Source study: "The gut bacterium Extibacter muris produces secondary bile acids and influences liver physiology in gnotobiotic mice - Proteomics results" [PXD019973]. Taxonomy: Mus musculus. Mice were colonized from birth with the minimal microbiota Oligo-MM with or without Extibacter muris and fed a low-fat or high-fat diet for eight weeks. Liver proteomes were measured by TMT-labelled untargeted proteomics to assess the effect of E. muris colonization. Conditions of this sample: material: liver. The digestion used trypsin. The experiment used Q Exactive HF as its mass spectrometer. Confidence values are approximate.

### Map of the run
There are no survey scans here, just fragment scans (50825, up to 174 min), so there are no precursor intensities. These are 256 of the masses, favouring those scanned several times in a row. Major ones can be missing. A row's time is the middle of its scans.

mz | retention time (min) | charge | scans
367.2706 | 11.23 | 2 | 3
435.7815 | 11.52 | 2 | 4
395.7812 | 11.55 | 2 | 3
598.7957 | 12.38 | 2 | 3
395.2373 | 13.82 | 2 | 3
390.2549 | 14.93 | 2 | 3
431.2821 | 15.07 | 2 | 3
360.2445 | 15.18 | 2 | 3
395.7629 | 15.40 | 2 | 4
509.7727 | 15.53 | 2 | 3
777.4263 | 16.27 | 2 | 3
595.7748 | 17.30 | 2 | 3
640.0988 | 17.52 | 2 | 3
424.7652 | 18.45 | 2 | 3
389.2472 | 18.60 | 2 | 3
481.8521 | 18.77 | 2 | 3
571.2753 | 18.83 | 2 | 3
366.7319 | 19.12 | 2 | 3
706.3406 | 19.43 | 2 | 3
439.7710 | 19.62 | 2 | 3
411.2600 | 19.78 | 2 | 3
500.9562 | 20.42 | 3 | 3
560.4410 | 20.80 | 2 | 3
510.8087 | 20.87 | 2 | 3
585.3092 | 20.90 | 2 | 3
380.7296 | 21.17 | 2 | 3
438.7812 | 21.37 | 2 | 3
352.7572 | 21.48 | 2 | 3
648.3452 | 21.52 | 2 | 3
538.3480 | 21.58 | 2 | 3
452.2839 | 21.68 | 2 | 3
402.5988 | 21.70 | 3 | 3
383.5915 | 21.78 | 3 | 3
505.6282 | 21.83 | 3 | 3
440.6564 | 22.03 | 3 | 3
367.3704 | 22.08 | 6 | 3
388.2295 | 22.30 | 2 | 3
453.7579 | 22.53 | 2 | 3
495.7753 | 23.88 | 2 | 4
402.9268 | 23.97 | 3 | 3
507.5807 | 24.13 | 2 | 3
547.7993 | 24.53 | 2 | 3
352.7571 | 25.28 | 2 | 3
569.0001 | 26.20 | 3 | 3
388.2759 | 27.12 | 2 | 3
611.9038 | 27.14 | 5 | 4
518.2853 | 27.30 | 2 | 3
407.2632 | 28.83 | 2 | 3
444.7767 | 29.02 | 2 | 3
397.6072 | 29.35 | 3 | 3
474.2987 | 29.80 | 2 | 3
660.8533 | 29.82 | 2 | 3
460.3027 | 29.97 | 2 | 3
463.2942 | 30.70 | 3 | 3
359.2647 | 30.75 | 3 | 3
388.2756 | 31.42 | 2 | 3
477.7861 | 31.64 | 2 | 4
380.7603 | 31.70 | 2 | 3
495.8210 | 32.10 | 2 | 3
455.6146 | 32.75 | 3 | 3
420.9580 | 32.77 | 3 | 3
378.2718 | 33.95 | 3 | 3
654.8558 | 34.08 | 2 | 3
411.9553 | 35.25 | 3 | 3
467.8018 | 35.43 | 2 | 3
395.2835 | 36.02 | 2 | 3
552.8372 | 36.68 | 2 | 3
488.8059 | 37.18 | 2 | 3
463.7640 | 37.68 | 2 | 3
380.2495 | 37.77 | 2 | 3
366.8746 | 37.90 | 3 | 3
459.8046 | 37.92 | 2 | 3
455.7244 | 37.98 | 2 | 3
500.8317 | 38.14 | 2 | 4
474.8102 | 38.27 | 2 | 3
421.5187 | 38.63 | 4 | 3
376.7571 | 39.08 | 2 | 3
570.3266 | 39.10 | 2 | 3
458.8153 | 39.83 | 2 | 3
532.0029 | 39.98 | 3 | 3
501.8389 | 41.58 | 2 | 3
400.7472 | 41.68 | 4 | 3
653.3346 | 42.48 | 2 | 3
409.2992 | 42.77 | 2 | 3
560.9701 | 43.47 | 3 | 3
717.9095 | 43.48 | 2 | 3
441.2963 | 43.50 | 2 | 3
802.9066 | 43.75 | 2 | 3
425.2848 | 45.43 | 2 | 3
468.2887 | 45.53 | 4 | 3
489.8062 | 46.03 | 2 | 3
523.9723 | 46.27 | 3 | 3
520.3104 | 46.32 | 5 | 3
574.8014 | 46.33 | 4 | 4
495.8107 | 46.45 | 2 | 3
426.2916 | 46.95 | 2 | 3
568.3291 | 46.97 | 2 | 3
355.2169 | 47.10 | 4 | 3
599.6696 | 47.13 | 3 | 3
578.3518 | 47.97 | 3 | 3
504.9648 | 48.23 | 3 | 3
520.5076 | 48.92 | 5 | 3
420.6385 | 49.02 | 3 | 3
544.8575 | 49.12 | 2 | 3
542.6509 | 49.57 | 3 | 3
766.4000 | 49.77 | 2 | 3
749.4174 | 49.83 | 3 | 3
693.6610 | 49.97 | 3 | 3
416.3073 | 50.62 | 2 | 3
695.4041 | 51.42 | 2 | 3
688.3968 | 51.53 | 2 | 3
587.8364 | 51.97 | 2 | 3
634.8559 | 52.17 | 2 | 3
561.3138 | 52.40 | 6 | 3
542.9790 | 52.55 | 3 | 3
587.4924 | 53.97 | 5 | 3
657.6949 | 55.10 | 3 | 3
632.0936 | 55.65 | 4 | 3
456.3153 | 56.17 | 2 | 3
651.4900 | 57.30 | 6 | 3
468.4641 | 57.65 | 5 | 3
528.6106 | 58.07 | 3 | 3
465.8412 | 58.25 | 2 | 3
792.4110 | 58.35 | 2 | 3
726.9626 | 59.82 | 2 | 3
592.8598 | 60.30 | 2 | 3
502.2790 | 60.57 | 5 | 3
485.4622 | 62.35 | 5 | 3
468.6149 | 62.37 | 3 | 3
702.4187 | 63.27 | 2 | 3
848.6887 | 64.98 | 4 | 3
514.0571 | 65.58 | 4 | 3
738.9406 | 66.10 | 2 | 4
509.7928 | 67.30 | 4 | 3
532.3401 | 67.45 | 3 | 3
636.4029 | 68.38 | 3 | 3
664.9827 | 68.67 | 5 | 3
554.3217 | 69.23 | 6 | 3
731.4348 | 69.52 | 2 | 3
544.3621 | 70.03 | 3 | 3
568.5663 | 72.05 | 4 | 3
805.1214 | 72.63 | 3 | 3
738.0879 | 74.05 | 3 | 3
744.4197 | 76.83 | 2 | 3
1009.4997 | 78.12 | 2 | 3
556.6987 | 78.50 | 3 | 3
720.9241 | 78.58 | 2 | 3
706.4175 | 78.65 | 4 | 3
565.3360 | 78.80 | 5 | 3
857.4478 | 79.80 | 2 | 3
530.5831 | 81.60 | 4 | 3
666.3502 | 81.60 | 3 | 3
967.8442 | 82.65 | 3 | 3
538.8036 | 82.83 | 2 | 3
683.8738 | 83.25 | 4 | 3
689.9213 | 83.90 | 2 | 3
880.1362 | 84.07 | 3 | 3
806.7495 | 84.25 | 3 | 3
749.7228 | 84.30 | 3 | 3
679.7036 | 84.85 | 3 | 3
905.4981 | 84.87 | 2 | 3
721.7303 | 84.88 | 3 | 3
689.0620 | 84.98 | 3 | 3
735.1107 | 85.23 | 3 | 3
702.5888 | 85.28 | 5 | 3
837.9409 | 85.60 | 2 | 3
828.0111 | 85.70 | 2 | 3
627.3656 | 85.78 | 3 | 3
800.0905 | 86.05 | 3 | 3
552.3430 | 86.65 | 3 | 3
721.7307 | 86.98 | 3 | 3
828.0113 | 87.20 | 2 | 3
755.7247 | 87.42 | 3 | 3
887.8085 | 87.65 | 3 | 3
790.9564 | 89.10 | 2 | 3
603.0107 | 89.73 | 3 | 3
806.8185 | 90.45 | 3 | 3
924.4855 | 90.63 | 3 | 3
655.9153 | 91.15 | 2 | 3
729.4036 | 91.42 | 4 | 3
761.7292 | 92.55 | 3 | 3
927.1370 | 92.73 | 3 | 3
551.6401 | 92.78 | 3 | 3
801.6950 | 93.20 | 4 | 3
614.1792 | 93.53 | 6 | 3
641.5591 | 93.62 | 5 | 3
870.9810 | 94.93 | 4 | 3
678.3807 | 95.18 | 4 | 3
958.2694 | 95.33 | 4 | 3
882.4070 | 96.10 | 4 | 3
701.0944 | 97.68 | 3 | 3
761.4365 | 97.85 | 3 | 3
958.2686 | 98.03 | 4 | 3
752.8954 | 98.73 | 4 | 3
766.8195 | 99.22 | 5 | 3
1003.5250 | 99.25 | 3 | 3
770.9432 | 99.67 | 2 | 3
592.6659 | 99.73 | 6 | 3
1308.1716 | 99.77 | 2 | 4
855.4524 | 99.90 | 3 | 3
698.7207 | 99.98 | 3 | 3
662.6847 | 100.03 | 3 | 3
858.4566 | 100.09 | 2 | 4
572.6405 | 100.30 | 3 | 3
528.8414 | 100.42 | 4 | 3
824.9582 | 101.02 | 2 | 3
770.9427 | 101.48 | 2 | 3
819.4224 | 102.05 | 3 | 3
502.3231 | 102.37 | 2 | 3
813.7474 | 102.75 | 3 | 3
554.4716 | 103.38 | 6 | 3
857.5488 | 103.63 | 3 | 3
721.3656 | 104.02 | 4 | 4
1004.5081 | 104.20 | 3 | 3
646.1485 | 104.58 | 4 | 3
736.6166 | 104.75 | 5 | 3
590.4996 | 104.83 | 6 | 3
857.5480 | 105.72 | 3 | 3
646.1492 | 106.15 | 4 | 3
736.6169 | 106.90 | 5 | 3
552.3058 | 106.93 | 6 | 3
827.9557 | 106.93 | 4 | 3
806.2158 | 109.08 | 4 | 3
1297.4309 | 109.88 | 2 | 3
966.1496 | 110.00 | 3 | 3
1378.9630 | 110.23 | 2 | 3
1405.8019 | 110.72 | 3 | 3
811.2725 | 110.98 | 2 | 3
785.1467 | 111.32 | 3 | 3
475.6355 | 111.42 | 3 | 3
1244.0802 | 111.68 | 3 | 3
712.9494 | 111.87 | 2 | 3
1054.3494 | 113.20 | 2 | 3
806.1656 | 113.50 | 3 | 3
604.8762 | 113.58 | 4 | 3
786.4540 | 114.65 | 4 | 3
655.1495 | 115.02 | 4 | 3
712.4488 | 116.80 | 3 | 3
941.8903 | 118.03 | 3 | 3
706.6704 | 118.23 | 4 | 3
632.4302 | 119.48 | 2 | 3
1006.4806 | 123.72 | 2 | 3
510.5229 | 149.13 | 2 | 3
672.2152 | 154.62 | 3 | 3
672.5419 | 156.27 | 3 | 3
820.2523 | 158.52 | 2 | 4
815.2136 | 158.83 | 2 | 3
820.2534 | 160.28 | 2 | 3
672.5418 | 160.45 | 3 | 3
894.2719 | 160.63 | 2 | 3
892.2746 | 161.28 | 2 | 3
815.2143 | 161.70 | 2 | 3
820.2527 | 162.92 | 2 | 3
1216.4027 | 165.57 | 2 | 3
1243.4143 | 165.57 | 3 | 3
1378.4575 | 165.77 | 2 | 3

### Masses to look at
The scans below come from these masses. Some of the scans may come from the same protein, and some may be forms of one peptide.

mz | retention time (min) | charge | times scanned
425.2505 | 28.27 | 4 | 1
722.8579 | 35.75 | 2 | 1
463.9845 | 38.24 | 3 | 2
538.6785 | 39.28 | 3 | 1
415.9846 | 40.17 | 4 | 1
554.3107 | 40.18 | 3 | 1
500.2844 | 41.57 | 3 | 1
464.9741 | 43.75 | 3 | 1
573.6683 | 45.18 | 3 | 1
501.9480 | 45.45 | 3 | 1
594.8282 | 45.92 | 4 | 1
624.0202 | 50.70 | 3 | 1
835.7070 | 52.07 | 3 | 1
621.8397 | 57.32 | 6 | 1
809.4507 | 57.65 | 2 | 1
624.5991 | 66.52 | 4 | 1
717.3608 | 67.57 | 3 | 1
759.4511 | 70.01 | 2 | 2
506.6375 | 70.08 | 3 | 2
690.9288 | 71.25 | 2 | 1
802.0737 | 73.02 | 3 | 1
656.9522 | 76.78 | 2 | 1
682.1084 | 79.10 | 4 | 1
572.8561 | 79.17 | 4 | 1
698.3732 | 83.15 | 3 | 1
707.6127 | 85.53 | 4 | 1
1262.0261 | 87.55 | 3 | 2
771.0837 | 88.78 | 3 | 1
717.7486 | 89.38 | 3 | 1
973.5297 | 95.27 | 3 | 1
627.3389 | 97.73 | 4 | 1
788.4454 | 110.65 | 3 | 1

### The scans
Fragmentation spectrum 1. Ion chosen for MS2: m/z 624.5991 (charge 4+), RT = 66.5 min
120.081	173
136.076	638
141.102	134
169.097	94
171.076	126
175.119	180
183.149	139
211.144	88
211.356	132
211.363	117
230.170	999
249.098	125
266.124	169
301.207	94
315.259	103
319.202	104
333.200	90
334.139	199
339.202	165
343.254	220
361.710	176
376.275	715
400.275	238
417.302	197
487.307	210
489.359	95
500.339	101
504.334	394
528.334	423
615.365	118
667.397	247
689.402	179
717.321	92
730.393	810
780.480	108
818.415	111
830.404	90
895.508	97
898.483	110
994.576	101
Peaks accounted for:
mz,ion
136.076,immonium Y
141.102,int(PA-CO)
169.097,int(PA)
183.149,int(PL-CO)
211.144,int(PL)
230.170,intact tag
266.124,int(QH)
315.259,a1
339.202,int(PLQ)
343.254,b1
376.275,y1
400.275,b2
487.307,y2-NH3
500.339,a3
504.334,y2
528.334,b3
615.365,b4
667.397,y3
730.393,b5
780.480,y4
895.508,y5
898.483,b7
994.576,y6
Match: [TMT6plex]-LGQSDPAPLQHQVDIYQK[TMT6plex] 99%

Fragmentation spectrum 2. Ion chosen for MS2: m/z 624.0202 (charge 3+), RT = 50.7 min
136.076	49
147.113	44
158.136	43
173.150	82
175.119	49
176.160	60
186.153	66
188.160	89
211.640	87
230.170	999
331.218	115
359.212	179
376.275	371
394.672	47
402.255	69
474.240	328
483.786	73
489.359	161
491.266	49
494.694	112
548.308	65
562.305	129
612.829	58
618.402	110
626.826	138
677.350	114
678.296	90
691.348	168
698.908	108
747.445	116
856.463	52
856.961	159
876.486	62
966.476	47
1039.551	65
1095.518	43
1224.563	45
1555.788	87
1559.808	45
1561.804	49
Peaks accounted for:
mz,ion
136.076,immonium Y
230.170,intact tag
331.218,a1
359.212,b1
376.275,y1
474.240,b2
489.359,y2
562.305,b5++
618.402,y3
626.826,b6++
691.348,b7++
698.908,y7++
747.445,y4
876.486,y5
1039.551,y6
Match: [TMT6plex]-EDK[TMT6plex]YEEEIK[TMT6plex] 99%

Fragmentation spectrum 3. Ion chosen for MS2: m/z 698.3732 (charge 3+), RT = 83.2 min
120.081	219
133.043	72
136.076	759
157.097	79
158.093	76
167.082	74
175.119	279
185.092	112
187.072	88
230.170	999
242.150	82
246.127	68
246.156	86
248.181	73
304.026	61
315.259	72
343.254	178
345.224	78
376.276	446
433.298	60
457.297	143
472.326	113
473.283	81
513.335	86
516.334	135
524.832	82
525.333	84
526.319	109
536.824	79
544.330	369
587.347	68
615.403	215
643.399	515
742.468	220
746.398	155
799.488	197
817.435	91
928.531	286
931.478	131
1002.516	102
Peaks accounted for:
mz,ion
133.043,immonium C(cam)
136.076,immonium Y
157.097,int(VG)
158.093,y1-NH3
175.119,y1
187.072,int(GE)
230.170,intact tag
242.150,int(LQ)
246.156,y2
315.259,a1
343.254,b1
345.224,y3
457.297,b2
473.283,y4
516.334,a3
526.319,b3-H2O
544.330,b3
615.403,a4
643.399,b4
742.468,b5
746.398,y6
799.488,b6
817.435,y7
928.531,b7
931.478,y8
1002.516,y9
Match: [TMT6plex]-LNSVVGEYANAC[Carbamidomethyl]LQVAR 99%

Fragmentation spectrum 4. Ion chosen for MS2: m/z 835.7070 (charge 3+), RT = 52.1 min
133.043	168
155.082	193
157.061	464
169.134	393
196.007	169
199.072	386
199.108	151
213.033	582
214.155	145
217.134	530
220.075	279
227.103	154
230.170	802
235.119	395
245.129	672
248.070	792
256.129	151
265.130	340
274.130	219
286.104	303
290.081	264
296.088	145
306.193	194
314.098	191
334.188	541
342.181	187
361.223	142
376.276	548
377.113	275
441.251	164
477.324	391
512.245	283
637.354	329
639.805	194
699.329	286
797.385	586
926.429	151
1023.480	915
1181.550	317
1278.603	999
Peaks accounted for:
mz,ion
133.043,immonium C(cam)
155.082,int(PG)
199.108,int(TP)
217.134,int(PF-CO)
220.075,a2
227.103,int(PE)
230.170,intact tag
235.119,int(HP)
245.129,int(PF)
248.070,b2
256.129,int(PGT)
290.081,int(C[Carbamidomethyl]E)
334.188,int(PVH)
342.181,int(PFP)
376.276,y1
377.113,b3
441.251,int(PFPV)
477.324,y2
512.245,y6++
637.354,y3
639.805,y9++
699.329,y10-H2O++
797.385,y4
926.429,y5
1023.480,y6
1181.550,y8
1278.603,y9
Match: SC[Carbamidomethyl]ESDAPFPVHPGTPEC[Carbamidomethyl]C[Carbamidomethyl]TK[TMT6plex] 99%

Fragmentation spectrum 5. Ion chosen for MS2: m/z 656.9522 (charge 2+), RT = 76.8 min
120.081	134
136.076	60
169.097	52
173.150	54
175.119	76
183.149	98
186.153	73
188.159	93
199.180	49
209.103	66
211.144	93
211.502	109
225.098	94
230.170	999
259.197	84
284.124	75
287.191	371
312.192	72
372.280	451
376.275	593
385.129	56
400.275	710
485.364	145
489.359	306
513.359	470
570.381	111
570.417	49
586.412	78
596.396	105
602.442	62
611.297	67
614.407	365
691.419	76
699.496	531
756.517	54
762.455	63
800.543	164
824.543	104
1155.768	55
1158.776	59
Peaks accounted for:
mz,ion
183.149,int(PI-CO)
211.144,int(PI)
230.170,intact tag
259.197,a1
287.191,b1
312.192,int(ITP)
372.280,a2
376.275,y1
400.275,b2
485.364,a3
489.359,y2
513.359,b3
586.412,a4
596.396,b4-H2O
602.442,y3
614.407,b4
699.496,y4
800.543,y5
824.543,b6
Match: [TMT6plex]-GLITPIIK[TMT6plex] 99%

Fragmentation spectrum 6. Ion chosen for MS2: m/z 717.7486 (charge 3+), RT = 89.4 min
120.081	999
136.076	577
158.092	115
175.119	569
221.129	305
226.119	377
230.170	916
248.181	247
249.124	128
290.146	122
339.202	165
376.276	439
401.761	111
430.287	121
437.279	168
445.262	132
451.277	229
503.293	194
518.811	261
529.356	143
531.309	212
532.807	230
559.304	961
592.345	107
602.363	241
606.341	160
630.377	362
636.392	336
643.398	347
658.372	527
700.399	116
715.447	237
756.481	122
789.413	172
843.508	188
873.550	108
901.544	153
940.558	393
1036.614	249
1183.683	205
Peaks accounted for:
mz,ion
120.081,immonium F
136.076,immonium Y
158.092,y1-NH3
175.119,y1
230.170,intact tag
339.202,int(PQI)
451.277,b6++
503.293,y5
532.807,b7++
602.363,y6
606.341,b8++
700.399,b4-NH3
715.447,y7
843.508,y8
873.550,a6
901.544,b6
940.558,y9
Match: [TMT6plex]-FRPSIAYFPQIVSVAAR 99%

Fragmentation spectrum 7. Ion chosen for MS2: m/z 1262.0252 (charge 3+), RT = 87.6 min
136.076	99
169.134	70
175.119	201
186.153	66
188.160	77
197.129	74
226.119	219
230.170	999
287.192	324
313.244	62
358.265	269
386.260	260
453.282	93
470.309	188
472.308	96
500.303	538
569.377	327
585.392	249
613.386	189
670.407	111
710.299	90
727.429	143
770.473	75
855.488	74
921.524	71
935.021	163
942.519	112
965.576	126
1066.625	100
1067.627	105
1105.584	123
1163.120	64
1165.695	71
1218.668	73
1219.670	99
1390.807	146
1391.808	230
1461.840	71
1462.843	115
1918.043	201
Peaks accounted for:
mz,ion
136.076,immonium Y
169.134,int(VP-CO)
175.119,y1
197.129,int(VP)
226.119,int(PQ)
230.170,intact tag
287.192,b1
358.265,a2
386.260,b2
453.282,y4-NH3
470.309,y4
472.308,a3
500.303,b3
569.377,y5
585.392,a4
613.386,b4
670.407,b5
727.429,b6
855.488,b8
942.519,b9
965.576,y9
1066.625,y10
1067.627,y10 M+1
1105.584,b10
1165.695,y11
1218.668,b11
1219.670,b11 M+1
1390.807,y13
1391.808,y13 M+1
1461.840,y14
1462.843,y14 M+1
Match: [TMT6plex]-GVNIGGAGSYIYEK[TMT6plex]PQTEAPQVTGPIEVPVVR 99%

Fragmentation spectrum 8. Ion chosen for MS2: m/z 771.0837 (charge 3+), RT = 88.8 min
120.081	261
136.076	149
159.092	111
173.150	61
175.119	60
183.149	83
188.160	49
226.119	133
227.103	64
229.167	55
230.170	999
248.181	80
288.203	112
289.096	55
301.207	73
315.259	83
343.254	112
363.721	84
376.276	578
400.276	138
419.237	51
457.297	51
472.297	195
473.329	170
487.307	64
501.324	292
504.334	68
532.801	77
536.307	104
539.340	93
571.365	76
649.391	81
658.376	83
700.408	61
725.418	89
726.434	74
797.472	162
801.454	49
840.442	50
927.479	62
Peaks accounted for:
mz,ion
136.076,immonium Y
159.092,immonium W
230.170,intact tag
301.207,b1
376.276,y1
400.276,b2
473.329,a3
501.324,b3
539.340,y2
725.418,y3
726.434,b5
797.472,b6
840.442,y4
927.479,y5
Match: [TMT6plex]-AVTPQAVSC[Carbamidomethyl]QLSDWYK[TMT6plex] 90%

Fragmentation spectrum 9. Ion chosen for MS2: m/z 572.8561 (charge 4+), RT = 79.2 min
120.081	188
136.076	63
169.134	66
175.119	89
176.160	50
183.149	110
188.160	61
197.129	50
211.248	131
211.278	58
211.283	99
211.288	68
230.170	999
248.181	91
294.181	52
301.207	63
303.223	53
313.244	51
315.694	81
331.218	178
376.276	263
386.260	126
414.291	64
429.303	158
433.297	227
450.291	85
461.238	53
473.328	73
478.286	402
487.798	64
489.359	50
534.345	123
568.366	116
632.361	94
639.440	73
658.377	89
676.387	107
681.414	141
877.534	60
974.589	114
Peaks accounted for:
mz,ion
120.081,immonium F
169.134,int(PV-CO)
197.129,int(PV)
230.170,intact tag
294.181,int(PPV)
303.223,a1
331.218,b1
376.276,y1
429.303,int(AK[TMT6plex])
433.297,y2
450.291,a2
478.286,b2
487.798,y7++
534.345,y3
639.440,int(PIAK[TMT6plex])
658.377,b4-H2O
676.387,b4
681.414,y4
877.534,y6
974.589,y7
Match: [TMT6plex]-TFPTPIAK[TMT6plex]PPVFTGK[TMT6plex] 99%

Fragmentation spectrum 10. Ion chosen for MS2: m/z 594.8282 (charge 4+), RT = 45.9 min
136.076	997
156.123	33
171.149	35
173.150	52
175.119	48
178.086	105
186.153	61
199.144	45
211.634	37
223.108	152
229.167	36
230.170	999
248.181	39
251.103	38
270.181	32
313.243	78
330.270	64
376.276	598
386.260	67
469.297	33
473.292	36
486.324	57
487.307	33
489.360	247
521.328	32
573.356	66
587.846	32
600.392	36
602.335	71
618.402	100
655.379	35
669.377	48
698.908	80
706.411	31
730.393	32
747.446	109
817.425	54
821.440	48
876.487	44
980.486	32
Compared with scan 2, the neutral mass is about 506.24 Da heavier. Recurring here: scan 2's y1, y2, y3, y4, y5 and y7++. Moved by the same mass: that scan's b2 to 980.486 (b6 here).
Peaks accounted for:
mz,ion
136.076,immonium Y
223.108,a2
230.170,intact tag
251.103,b2
376.276,y1
469.297,int(K[TMT6plex]E-H2O)
473.292,int(DK[TMT6plex])
486.324,int(QK[TMT6plex])
487.307,int(K[TMT6plex]E)
489.360,y2
521.328,int(K[TMT6plex]Y)
573.356,int(SQK[TMT6plex])
600.392,y3-H2O
602.335,int(K[TMT6plex]ED)
618.402,y3
669.377,b7++
698.908,y7++
730.393,int(QK[TMT6plex]ED)
747.446,y4
876.487,y5
980.486,b6
Match: YSQK[TMT6plex]EDK[TMT6plex]YEEEIK[TMT6plex] 99%

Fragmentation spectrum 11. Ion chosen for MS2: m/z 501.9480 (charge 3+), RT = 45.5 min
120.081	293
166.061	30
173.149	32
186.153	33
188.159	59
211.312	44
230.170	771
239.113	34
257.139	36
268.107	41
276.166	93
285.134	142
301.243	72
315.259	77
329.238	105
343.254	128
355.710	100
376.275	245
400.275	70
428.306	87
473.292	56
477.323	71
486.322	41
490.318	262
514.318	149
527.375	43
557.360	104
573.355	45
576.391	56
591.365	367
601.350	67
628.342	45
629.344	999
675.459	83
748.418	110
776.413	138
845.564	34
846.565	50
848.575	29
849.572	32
Peaks accounted for:
mz,ion
120.081,immonium F
230.170,intact tag
239.113,int(HT)
257.139,int(FH-CO)
285.134,int(FH)
315.259,a1
343.254,b1
355.710,y4-H2O++
376.275,y1
400.275,b2
473.292,y2-NH3
486.322,a3
490.318,y2
514.318,b3
573.355,y3-H2O
591.365,y3
601.350,a4
629.344,b4
748.418,a5
776.413,b5
Match: [TMT6plex]-LGNDFHTNK[TMT6plex] 99%

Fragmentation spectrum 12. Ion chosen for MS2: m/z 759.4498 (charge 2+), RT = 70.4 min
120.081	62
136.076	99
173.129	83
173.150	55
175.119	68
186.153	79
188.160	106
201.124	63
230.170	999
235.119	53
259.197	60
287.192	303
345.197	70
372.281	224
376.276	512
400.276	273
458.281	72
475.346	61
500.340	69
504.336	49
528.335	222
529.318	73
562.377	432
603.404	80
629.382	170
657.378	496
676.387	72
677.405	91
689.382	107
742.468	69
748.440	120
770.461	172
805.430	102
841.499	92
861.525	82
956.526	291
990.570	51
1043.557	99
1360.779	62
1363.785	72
Peaks accounted for:
mz,ion
230.170,intact tag
259.197,a1
287.192,b1
372.281,a2
376.276,y1
400.276,b2
475.346,y2
500.340,a3
528.335,b3
562.377,y3
629.382,a4
657.378,b4
677.405,y4
742.468,a5
748.440,y5
770.461,b5
841.499,b6
861.525,y6
956.526,b7
990.570,y7
1043.557,b8
Match: [TMT6plex]-GIQEIADSVK[TMT6plex] 99%

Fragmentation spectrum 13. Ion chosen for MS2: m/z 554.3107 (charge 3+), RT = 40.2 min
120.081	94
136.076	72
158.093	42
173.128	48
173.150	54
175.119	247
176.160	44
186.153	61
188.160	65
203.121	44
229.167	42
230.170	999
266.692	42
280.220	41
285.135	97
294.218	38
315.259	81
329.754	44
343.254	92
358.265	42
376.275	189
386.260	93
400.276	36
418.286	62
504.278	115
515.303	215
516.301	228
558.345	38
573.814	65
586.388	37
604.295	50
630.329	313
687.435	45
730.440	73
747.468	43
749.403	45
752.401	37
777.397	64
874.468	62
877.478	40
Peaks accounted for:
mz,ion
120.081,immonium F
158.093,y1-NH3
175.119,y1
230.170,intact tag
266.692,y2++
315.259,a1
343.254,b1
400.276,b2
515.303,b3
516.301,y6++
573.814,y7++
630.329,b4
730.440,y4-NH3
747.468,y4
749.403,a5
777.397,b5
Match: [TMT6plex]-LGN[Deamidated]DFHTNK[TMT6plex]R 99%

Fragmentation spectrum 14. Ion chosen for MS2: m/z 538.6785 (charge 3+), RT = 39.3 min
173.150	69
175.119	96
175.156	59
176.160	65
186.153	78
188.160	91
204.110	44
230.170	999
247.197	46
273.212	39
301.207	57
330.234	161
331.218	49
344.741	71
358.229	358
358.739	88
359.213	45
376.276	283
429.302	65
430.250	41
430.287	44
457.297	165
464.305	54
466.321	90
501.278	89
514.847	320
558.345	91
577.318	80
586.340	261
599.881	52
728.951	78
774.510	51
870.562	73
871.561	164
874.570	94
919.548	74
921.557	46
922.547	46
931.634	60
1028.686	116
Peaks accounted for:
mz,ion
230.170,intact tag
330.234,a1
358.229,b1
376.276,y1
429.302,a2
457.297,b2
466.321,y4++
514.847,y5++
558.345,a3
586.340,b3
931.634,y4
1028.686,y5
Match: [TMT6plex]-QVEPPTK[TMT6plex]K[TMT6plex] 99%

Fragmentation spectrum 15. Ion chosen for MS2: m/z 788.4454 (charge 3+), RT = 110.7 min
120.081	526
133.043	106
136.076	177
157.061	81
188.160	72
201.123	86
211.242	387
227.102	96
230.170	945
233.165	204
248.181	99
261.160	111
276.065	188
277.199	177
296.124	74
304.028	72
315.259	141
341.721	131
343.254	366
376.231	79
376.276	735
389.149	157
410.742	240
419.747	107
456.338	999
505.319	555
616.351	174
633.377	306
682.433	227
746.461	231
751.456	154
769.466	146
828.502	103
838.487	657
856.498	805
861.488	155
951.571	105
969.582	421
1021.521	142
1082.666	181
Peaks accounted for:
mz,ion
120.081,immonium F
133.043,immonium C(cam)
201.123,int(SI)
227.102,int(PE)
230.170,intact tag
233.165,int(LF-CO)
261.160,int(LF)
276.065,int(C[Carbamidomethyl]D)
315.259,a1
343.254,b1
376.276,y1
389.149,int(LC[Carbamidomethyl]D)
456.338,b2
505.319,y2
616.351,y3-NH3
633.377,y3
682.433,b4
746.461,y4
751.456,b5-H2O
769.466,b5
828.502,a6
838.487,b6-H2O
856.498,b6
861.488,y5
951.571,b7-H2O
969.582,b7
1021.521,y6
1082.666,b8
Match: [TMT6plex]-ILPESSILFLC[Carbamidomethyl]DLQEK[TMT6plex] 99%

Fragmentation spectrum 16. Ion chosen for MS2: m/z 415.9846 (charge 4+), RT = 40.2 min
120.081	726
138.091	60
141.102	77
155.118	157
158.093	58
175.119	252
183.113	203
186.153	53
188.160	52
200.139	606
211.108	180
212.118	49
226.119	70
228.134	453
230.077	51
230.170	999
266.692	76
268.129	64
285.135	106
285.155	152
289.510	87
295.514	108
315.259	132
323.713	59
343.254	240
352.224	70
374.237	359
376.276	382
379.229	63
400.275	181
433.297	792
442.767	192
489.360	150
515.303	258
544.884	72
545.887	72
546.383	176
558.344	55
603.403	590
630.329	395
The same neutral mass as scan 13, in a different charge state and at about the same time. The peaks in common include that scan's b1, b2, b3, b4, y1 and y2++.
Peaks accounted for:
mz,ion
120.081,immonium F
158.093,y1-NH3
175.119,y1
230.170,intact tag
266.692,y2++
295.514,y5+++
315.259,a1
323.713,y3++
343.254,b1
374.237,y4++
400.275,b2
442.767,y5++
515.303,b3
630.329,b4
Match: [TMT6plex]-LGN[Deamidated]DFHTNK[TMT6plex]R 99%

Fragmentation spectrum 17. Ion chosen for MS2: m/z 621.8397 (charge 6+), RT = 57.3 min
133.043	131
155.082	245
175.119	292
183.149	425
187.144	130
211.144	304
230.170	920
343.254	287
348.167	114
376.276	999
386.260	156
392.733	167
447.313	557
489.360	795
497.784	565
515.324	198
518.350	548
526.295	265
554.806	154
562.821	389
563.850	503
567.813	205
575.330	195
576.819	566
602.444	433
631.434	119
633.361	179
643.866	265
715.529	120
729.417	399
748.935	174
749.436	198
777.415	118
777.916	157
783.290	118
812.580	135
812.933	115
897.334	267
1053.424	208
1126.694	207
Peaks accounted for:
mz,ion
133.043,immonium C(cam)
175.119,y1
230.170,intact tag
497.784,b4++
515.324,y7++
526.295,b5++
563.850,y8++
567.813,b6-H2O++
575.330,y5
576.819,b6++
633.361,b7++
643.866,y9++
748.935,y11++
749.436,y11++ M+1
777.415,b10++
777.916,b10++ M+1
812.933,b11++
1126.694,y8
Match: [TMT6plex]-K[TMT6plex]YEDGTISSNATHVEHPLC[Carbamidomethyl]PPK[TMT6plex]PGFVR at M+2 90%

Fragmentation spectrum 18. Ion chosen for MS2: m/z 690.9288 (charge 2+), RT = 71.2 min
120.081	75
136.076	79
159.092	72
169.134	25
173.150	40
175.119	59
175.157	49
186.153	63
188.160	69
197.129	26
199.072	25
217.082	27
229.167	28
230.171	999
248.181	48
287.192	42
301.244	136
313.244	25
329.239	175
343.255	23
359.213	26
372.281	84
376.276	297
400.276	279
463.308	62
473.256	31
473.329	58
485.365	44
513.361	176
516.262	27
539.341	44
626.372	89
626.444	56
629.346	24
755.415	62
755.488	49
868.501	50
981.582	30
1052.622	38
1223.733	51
Peaks accounted for:
mz,ion
136.076,immonium Y
199.072,int(ES-H2O)
217.082,int(ES)
230.171,intact tag
301.244,a1
329.239,b1
372.281,a2
376.276,y1
400.276,b2
485.365,a3
513.361,b3
539.341,y2
626.372,y3
626.444,b4
755.415,y4
755.488,b5
868.501,y5
981.582,y6
1052.622,y7
Match: [TMT6plex]-VAIIESYK[TMT6plex] 99%

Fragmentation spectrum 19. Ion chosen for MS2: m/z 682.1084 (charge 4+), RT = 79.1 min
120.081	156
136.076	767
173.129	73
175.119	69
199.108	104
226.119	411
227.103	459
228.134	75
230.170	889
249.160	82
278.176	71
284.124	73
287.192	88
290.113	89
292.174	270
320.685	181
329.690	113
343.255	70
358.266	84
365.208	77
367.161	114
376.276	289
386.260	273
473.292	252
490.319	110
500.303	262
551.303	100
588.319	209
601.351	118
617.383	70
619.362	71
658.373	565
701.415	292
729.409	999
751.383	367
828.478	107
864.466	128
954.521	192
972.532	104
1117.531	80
Peaks accounted for:
mz,ion
136.076,immonium Y
226.119,y2-H2O
227.103,y2-NH3
228.134,int(VQ)
230.170,intact tag
284.124,int(PEG)
287.192,b1
358.266,a2
386.260,b2
473.292,int(DK[TMT6plex])
500.303,b3
588.319,int(DK[TMT6plex]D)
601.351,b4
658.373,b5
701.415,a6
729.409,b6
751.383,int(YDK[TMT6plex]D)
828.478,b7
954.521,b9-H2O
972.532,b9
Match: [TMT6plex]-GVNTGAVGSYIYDK[TMT6plex]DPEGTVQP 90%

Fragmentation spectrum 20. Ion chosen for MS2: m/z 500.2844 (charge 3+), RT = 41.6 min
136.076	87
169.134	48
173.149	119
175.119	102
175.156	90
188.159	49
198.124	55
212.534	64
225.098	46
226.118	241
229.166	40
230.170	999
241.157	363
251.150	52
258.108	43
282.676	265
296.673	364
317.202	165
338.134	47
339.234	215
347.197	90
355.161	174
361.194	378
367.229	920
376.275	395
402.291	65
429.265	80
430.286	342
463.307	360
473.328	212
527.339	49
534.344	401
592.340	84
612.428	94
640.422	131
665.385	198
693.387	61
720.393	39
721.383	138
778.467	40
Peaks accounted for:
mz,ion
198.124,int(PQ-CO)
226.118,int(PQ)
230.170,intact tag
258.108,int(QE)
296.673,b3++
339.234,a1
355.161,int(PQE)
361.194,b4++
367.229,b1
376.275,y1
463.307,y2
534.344,y3
592.340,b3
665.385,y4
693.387,a4
721.383,b4
778.467,y5
Match: [TMT6plex]-HPQELMASK[TMT6plex] 99%

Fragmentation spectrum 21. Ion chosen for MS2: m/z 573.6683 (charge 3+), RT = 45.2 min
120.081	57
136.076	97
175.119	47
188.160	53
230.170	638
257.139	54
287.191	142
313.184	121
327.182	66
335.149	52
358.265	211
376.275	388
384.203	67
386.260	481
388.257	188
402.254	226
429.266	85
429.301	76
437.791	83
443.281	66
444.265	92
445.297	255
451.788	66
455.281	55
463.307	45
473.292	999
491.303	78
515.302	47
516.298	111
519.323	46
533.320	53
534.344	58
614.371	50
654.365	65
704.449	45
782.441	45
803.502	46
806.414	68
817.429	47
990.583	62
Peaks accounted for:
mz,ion
136.076,immonium Y
230.170,intact tag
358.265,y1-H2O
376.275,y1
402.254,b3++
451.788,b4++
473.292,y2-H2O
491.303,y2
533.320,b5++
654.365,y3
803.502,b3
817.429,y4
Match: [TMT6plex]-K[TMT6plex]SEVYYDK[TMT6plex] 99%

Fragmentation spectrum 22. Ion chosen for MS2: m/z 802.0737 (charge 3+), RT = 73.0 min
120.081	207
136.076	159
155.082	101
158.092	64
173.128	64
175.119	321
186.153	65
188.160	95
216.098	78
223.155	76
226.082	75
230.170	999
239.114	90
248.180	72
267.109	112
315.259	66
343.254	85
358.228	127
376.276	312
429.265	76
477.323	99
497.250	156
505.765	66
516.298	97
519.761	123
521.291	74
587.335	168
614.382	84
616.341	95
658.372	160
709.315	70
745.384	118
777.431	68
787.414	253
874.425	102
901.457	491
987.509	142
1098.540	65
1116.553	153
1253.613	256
Peaks accounted for:
mz,ion
158.092,y1-NH3
175.119,y1
230.170,intact tag
239.114,int(HE-CO)
267.109,int(HE)
358.228,b1
429.265,b2
516.298,b3
519.761,b8++
587.335,b4
616.341,y6
658.372,b5
745.384,y7
787.414,b6
874.425,y8
901.457,b7
987.509,y9
1098.540,y10-H2O
1116.553,y10
1253.613,y11
Match: [TMT6plex]-QASAAENHIHELEEALAGER 99%

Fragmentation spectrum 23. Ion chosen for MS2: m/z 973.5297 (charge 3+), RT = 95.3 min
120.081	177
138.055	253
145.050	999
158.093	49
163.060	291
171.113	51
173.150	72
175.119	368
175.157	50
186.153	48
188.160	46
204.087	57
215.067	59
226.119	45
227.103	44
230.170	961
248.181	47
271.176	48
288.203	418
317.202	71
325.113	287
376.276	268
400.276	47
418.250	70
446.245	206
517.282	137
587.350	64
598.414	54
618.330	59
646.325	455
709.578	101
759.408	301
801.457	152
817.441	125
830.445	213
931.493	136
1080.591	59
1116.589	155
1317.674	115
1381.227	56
Peaks accounted for:
mz,ion
158.093,y1-NH3
171.113,int(GL)
175.119,y1
230.170,intact tag
271.176,y2-NH3
288.203,y2
317.202,b1
418.250,a2
446.245,b2
517.282,b3
587.350,y5
618.330,a4
646.325,b4
759.408,b5
801.457,y12++
817.441,y7
830.445,b6
931.493,b7
1080.591,y18++
1116.589,y10
1317.674,b11
Match: [TMT6plex]-SEAELATALSDK[TMT6plex]QGLETEVAELR 99%

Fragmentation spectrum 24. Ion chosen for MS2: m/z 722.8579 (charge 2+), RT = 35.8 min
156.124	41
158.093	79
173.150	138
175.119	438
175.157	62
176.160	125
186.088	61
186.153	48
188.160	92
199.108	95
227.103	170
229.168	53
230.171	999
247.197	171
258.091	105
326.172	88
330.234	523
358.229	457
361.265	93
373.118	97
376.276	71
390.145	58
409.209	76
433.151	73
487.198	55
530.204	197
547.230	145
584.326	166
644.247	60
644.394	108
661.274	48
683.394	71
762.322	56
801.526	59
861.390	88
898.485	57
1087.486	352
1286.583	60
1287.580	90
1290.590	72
Peaks accounted for:
mz,ion
158.093,y1-NH3
175.119,y1
199.108,int(PE-CO)
227.103,int(PE)
230.171,intact tag
258.091,int(PC[Carbamidomethyl])
326.172,int(PEV)
330.234,a1
358.229,b1
373.118,int(PC[Carbamidomethyl]D)
433.151,y3-NH3
530.204,y4-NH3
547.230,y4
584.326,b3
644.247,y5-NH3
661.274,y5
683.394,b4
762.322,y6
861.390,y7
898.485,b6
1087.486,y9
Match: [TMT6plex]-QPEVTNPC[Carbamidomethyl]DR 99%

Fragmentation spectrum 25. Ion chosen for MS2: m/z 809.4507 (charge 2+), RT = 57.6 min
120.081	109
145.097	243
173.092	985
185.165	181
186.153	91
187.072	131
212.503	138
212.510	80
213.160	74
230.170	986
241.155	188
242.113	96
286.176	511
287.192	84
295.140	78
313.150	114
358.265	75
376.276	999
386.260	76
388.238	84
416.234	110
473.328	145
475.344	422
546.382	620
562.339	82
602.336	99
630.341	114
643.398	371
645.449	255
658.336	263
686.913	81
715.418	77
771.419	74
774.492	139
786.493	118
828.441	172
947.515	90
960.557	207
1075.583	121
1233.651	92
Peaks accounted for:
mz,ion
145.097,a2
173.092,b2
185.165,int(LV-CO)
187.072,int(AD)
213.160,int(LV)
230.170,intact tag
286.176,b3
358.265,y1-H2O
376.276,y1
475.344,y2
546.382,y3
630.341,a7
645.449,y4
658.336,b7
774.492,y5
960.557,y7
1075.583,y8
1233.651,y10
Match: TALVSADGEEVAVK[TMT6plex] 99%

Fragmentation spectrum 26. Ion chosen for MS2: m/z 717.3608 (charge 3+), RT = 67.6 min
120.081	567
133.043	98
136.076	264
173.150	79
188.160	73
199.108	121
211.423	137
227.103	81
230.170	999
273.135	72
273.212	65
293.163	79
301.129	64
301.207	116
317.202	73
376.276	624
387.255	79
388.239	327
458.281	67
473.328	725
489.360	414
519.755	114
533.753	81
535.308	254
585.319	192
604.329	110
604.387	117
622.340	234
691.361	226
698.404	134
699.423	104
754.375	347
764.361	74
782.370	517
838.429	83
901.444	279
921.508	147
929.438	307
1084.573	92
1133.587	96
Peaks accounted for:
mz,ion
120.081,immonium F
133.043,immonium C(cam)
136.076,immonium Y
230.170,intact tag
273.135,int(HY-CO)
301.129,int(HY)
317.202,b1
376.276,y1
388.239,b2
489.360,y2
533.753,b7++
535.308,b3
604.329,b4-H2O
604.387,y3
622.340,b4
754.375,a5
764.361,b5-H2O
782.370,b5
901.444,a6
921.508,y6
929.438,b6
1084.573,y7
Match: [TMT6plex]-SAFSC[Carbamidomethyl]FHYSTEDIK[TMT6plex] 99%

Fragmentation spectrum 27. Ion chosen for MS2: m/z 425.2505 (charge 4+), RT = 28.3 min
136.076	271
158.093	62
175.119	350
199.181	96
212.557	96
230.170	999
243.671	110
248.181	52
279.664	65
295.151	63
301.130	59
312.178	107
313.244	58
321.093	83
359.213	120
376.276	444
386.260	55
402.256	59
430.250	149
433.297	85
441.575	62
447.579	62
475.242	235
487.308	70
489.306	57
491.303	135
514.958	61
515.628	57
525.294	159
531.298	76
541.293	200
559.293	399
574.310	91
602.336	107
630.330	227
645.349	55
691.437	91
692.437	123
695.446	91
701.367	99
Peaks accounted for:
mz,ion
136.076,immonium Y
230.170,intact tag
279.664,b3++
376.276,y1
441.575,b7+++
489.306,y4++
491.303,y2
541.293,b3-NH3
602.336,int(EK[TMT6plex]D)
Match: [TMT6plex]-GRDYEK[TMT6plex]DK[TMT6plex] 75%
Another precursor seems to contribute: [TMT6plex]-EAEAAVYHR (3+, m/z 425.56): y1 175.119, y2 312.178, b2 430.250, y3 475.242, b3 559.293, y4 574.310, b4 630.330, y5 645.349, b5 701.367

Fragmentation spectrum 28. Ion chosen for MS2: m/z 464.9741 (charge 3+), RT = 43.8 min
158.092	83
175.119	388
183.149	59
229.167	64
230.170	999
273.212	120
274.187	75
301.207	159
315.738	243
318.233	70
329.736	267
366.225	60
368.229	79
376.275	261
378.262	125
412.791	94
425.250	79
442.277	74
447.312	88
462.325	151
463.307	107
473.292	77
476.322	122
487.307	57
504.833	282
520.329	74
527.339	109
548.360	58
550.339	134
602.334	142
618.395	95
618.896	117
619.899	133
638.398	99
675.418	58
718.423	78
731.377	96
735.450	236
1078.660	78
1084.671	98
Peaks accounted for:
mz,ion
158.092,y1-NH3
175.119,y1
230.170,intact tag
273.212,a1
301.207,b1
329.736,b2++
368.229,y7++
378.262,b3++
425.250,y4-NH3
442.277,y4
476.322,b5++
504.833,b6++
638.398,y6
718.423,y7-NH3
735.450,y7
Match: [TMT6plex]-AK[TMT6plex]PPVGPLR 99%

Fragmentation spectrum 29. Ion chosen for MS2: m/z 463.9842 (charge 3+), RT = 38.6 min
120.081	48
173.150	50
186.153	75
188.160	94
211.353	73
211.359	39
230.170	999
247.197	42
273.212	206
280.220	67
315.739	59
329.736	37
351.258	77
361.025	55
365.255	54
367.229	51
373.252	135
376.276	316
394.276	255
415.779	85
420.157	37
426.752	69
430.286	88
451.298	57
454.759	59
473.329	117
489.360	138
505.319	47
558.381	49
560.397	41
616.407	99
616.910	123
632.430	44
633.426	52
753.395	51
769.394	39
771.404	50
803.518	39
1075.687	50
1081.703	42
Peaks accounted for:
mz,ion
230.170,intact tag
329.736,b2++
365.255,b3++
376.276,y1
415.779,b4++
451.298,b5++
489.360,y2
560.397,y3
803.518,y6
Match: [TMT6plex]-K[TMT6plex]AATALK[TMT6plex] 99%

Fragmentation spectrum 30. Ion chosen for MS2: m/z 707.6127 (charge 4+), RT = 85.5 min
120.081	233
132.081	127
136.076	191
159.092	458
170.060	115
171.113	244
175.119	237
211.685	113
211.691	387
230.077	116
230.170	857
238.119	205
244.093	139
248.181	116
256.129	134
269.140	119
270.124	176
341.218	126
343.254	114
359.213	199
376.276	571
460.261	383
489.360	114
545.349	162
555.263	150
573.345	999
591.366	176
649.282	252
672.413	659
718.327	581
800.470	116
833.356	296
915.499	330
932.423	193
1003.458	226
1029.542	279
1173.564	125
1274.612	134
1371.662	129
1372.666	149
Peaks accounted for:
mz,ion
136.076,immonium Y
159.092,immonium W
171.113,int(GL)
175.119,y1
230.077,int(DN)
230.170,intact tag
238.119,int(PTG-H2O)
244.093,int(QD)
256.129,int(PTG)
341.218,int(LVQ)
359.213,b1
460.261,b2
545.349,a3
555.263,y4
573.345,b3
672.413,b4
718.327,y5
800.470,b5
833.356,y6
915.499,b6
932.423,y7
1003.458,y8
1029.542,b7
1173.564,y10
1274.612,y11
1371.662,y12
1372.666,y12 M+1
Match: [TMT6plex]-ETLVQDNIQWPTGLAVDYHNER 99%

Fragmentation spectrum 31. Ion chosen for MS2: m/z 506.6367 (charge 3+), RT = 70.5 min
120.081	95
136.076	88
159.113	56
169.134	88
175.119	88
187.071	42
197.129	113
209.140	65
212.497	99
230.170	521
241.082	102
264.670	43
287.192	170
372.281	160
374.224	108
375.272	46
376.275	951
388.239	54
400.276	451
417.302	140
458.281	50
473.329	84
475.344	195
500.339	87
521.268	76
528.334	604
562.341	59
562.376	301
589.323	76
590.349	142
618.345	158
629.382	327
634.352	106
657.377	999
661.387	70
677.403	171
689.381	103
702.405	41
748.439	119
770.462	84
The same neutral mass as scan 12, in a different charge state and at about the same time. The peaks in common include scan 12's b3, b4, b5, y1, y2, y3, y4 and y5.
Peaks accounted for:
mz,ion
187.071,int(AD)
230.170,intact tag
287.192,b1
372.281,a2
376.275,y1
400.276,b2
475.344,y2
500.339,a3
528.334,b3
562.376,y3
629.382,a4
657.377,b4
677.403,y4
748.439,y5
770.462,b5
Match: [TMT6plex]-GIQEIADSVK[TMT6plex] 99%

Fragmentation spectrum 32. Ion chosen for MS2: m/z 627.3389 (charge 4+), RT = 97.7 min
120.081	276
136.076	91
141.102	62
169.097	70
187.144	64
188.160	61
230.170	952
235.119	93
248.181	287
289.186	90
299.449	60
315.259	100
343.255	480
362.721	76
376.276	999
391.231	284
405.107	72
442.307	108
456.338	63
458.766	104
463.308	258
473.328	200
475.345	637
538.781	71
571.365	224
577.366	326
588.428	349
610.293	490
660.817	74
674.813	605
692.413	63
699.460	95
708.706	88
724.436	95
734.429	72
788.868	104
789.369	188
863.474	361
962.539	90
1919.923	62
Peaks accounted for:
mz,ion
120.081,immonium F
136.076,immonium Y
230.170,intact tag
235.119,int(PH)
289.186,b3++
315.259,a1
343.255,b1
362.721,b4++
376.276,y1
391.231,b5++
405.107,int(C[Carbamidomethyl]DE)
475.345,y2
577.366,b3
588.428,y3
610.293,b8++
674.813,b9++
699.460,y4-NH3
724.436,b4
788.868,b11++
789.369,b11++ M+1
Match: [TMT6plex]-IPHFGYC[Carbamidomethyl]DEIDLTQLVK[TMT6plex] 99%

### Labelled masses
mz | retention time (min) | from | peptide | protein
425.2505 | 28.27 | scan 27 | [TMT6plex]-GRDYEK[TMT6plex]DK[TMT6plex] (uncertain) | Gc, if the peptide is right
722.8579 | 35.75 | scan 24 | [TMT6plex]-QPEVTNPC[Carbamidomethyl]DR | Lrp1
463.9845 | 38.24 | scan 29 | [TMT6plex]-K[TMT6plex]AATALK[TMT6plex] | Pdia6
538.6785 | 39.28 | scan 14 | [TMT6plex]-QVEPPTK[TMT6plex]K[TMT6plex] | Eef1d
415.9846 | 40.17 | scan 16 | [TMT6plex]-LGN[Deamidated]DFHTNK[TMT6plex]R | Rps17
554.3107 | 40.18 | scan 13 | [TMT6plex]-LGN[Deamidated]DFHTNK[TMT6plex]R | Rps17
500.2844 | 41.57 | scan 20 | [TMT6plex]-HPQELMASK[TMT6plex] | Ces2e
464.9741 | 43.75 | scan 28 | [TMT6plex]-AK[TMT6plex]PPVGPLR | Ces2e (or a close relative)
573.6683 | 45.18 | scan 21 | [TMT6plex]-K[TMT6plex]SEVYYDK[TMT6plex] | Hsd11b1
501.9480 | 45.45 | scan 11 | [TMT6plex]-LGNDFHTNK[TMT6plex] | Rps17
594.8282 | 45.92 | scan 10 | YSQK[TMT6plex]EDK[TMT6plex]YEEEIK[TMT6plex] | Tpm1 (or a close relative)
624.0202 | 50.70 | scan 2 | [TMT6plex]-EDK[TMT6plex]YEEEIK[TMT6plex] | Tpm1 (or a close relative)
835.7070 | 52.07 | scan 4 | SC[Carbamidomethyl]ESDAPFPVHPGTPEC[Carbamidomethyl]C[Carbamidomethyl]TK[TMT6plex] | Gc
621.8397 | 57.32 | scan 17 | [TMT6plex]-K[TMT6plex]YEDGTISSNATHVEHPLC[Carbamidomethyl]PPK[TMT6plex]PGFVR at M+2 | Stard5
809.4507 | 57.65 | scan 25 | TALVSADGEEVAVK[TMT6plex] | Lmnb2
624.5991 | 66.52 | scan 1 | [TMT6plex]-LGQSDPAPLQHQVDIYQK[TMT6plex] | Tkt
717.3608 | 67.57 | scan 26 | [TMT6plex]-SAFSC[Carbamidomethyl]FHYSTEDIK[TMT6plex] | Chchd4
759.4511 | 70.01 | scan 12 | [TMT6plex]-GIQEIADSVK[TMT6plex] | Pdhx
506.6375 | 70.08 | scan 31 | [TMT6plex]-GIQEIADSVK[TMT6plex] | Pdhx
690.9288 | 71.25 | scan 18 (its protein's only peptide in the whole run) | [TMT6plex]-VAIIESYK[TMT6plex] | Cd36 (rests on one peptide)
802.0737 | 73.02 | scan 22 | [TMT6plex]-QASAAENHIHELEEALAGER | Lmnb2
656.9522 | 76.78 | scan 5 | [TMT6plex]-GLITPIIK[TMT6plex] | Pdhx
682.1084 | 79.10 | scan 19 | [TMT6plex]-GVNTGAVGSYIYDK[TMT6plex]DPEGTVQP | Crip2
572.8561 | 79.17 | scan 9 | [TMT6plex]-TFPTPIAK[TMT6plex]PPVFTGK[TMT6plex] | Dbt
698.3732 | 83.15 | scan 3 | [TMT6plex]-LNSVVGEYANAC[Carbamidomethyl]LQVAR | Iah1
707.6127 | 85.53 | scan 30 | [TMT6plex]-ETLVQDNIQWPTGLAVDYHNER | Lrp1
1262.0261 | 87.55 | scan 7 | [TMT6plex]-GVNIGGAGSYIYEK[TMT6plex]PQTEAPQVTGPIEVPVVR | Crip2
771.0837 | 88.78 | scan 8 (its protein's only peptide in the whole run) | [TMT6plex]-AVTPQAVSC[Carbamidomethyl]QLSDWYK[TMT6plex] | C8a (rests on one peptide)
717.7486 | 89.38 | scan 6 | [TMT6plex]-FRPSIAYFPQIVSVAAR | Isoc2a
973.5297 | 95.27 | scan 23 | [TMT6plex]-SEAELATALSDK[TMT6plex]QGLETEVAELR | Lmnb2
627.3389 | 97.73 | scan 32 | [TMT6plex]-IPHFGYC[Carbamidomethyl]DEIDLTQLVK[TMT6plex] | Dbt
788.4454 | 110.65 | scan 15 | [TMT6plex]-ILPESSILFLC[Carbamidomethyl]DLQEK[TMT6plex] | Isoc2a

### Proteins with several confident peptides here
- Scans 2 and 10: 2 peptides of Tropomyosin alpha-1 chain (Tpm1, P58771). These scans cover residues 214-226 of its 284 residues. Each could also come from a close relative.
- Scans 5, 12 and 31: 2 peptides of Pyruvate dehydrogenase protein X component, mitochondrial (Pdhx, Q8BKZ9). These scans cover residues 372-379 and 385-394 of its 501 residues.
- Scans 6 and 15: 2 peptides of Isochorismatase domain-containing protein 2A (Isoc2a, P85094). These scans cover residues 11-43 of its 206 residues.
- Scans 7 and 19: 2 peptides of Cysteine-rich protein 2 (Crip2, Q9DCT8). These scans cover residues 66-97 and 187-208 of its 208 residues.
- Scans 9 and 32: 2 peptides of Lipoamide acyltransferase component of branched-chain alpha-keto acid dehydrogenase complex, mitochondrial (Dbt, P53395). These scans cover residues 236-250 and 273-289 of its 482 residues.
- Scans 11, 13 and 16: 2 peptides of Small ribosomal subunit protein eS17 (Rps17, P63276). These scans cover residues 24-33 of its 135 residues.
- Scans 20 and 28: 2 peptides of Pyrethroid hydrolase Ces2e (Ces2e, Q8BK48). These scans cover residues 64-72 and 322-330 of its 559 residues. 1 of the peptides could also come from a close relative.
- Scans 22, 23 and 25: 3 peptides of Lamin-B2 (Lmnb2, P21619). These scans cover residues 137-159, 305-324 and 538-551 of its 596 residues.
- Scans 24 and 30: 2 peptides of Prolow-density lipoprotein receptor-related protein 1 (Lrp1, Q91ZX7). These scans cover residues 4038-4059 and 4145-4154 of its 4545 residues.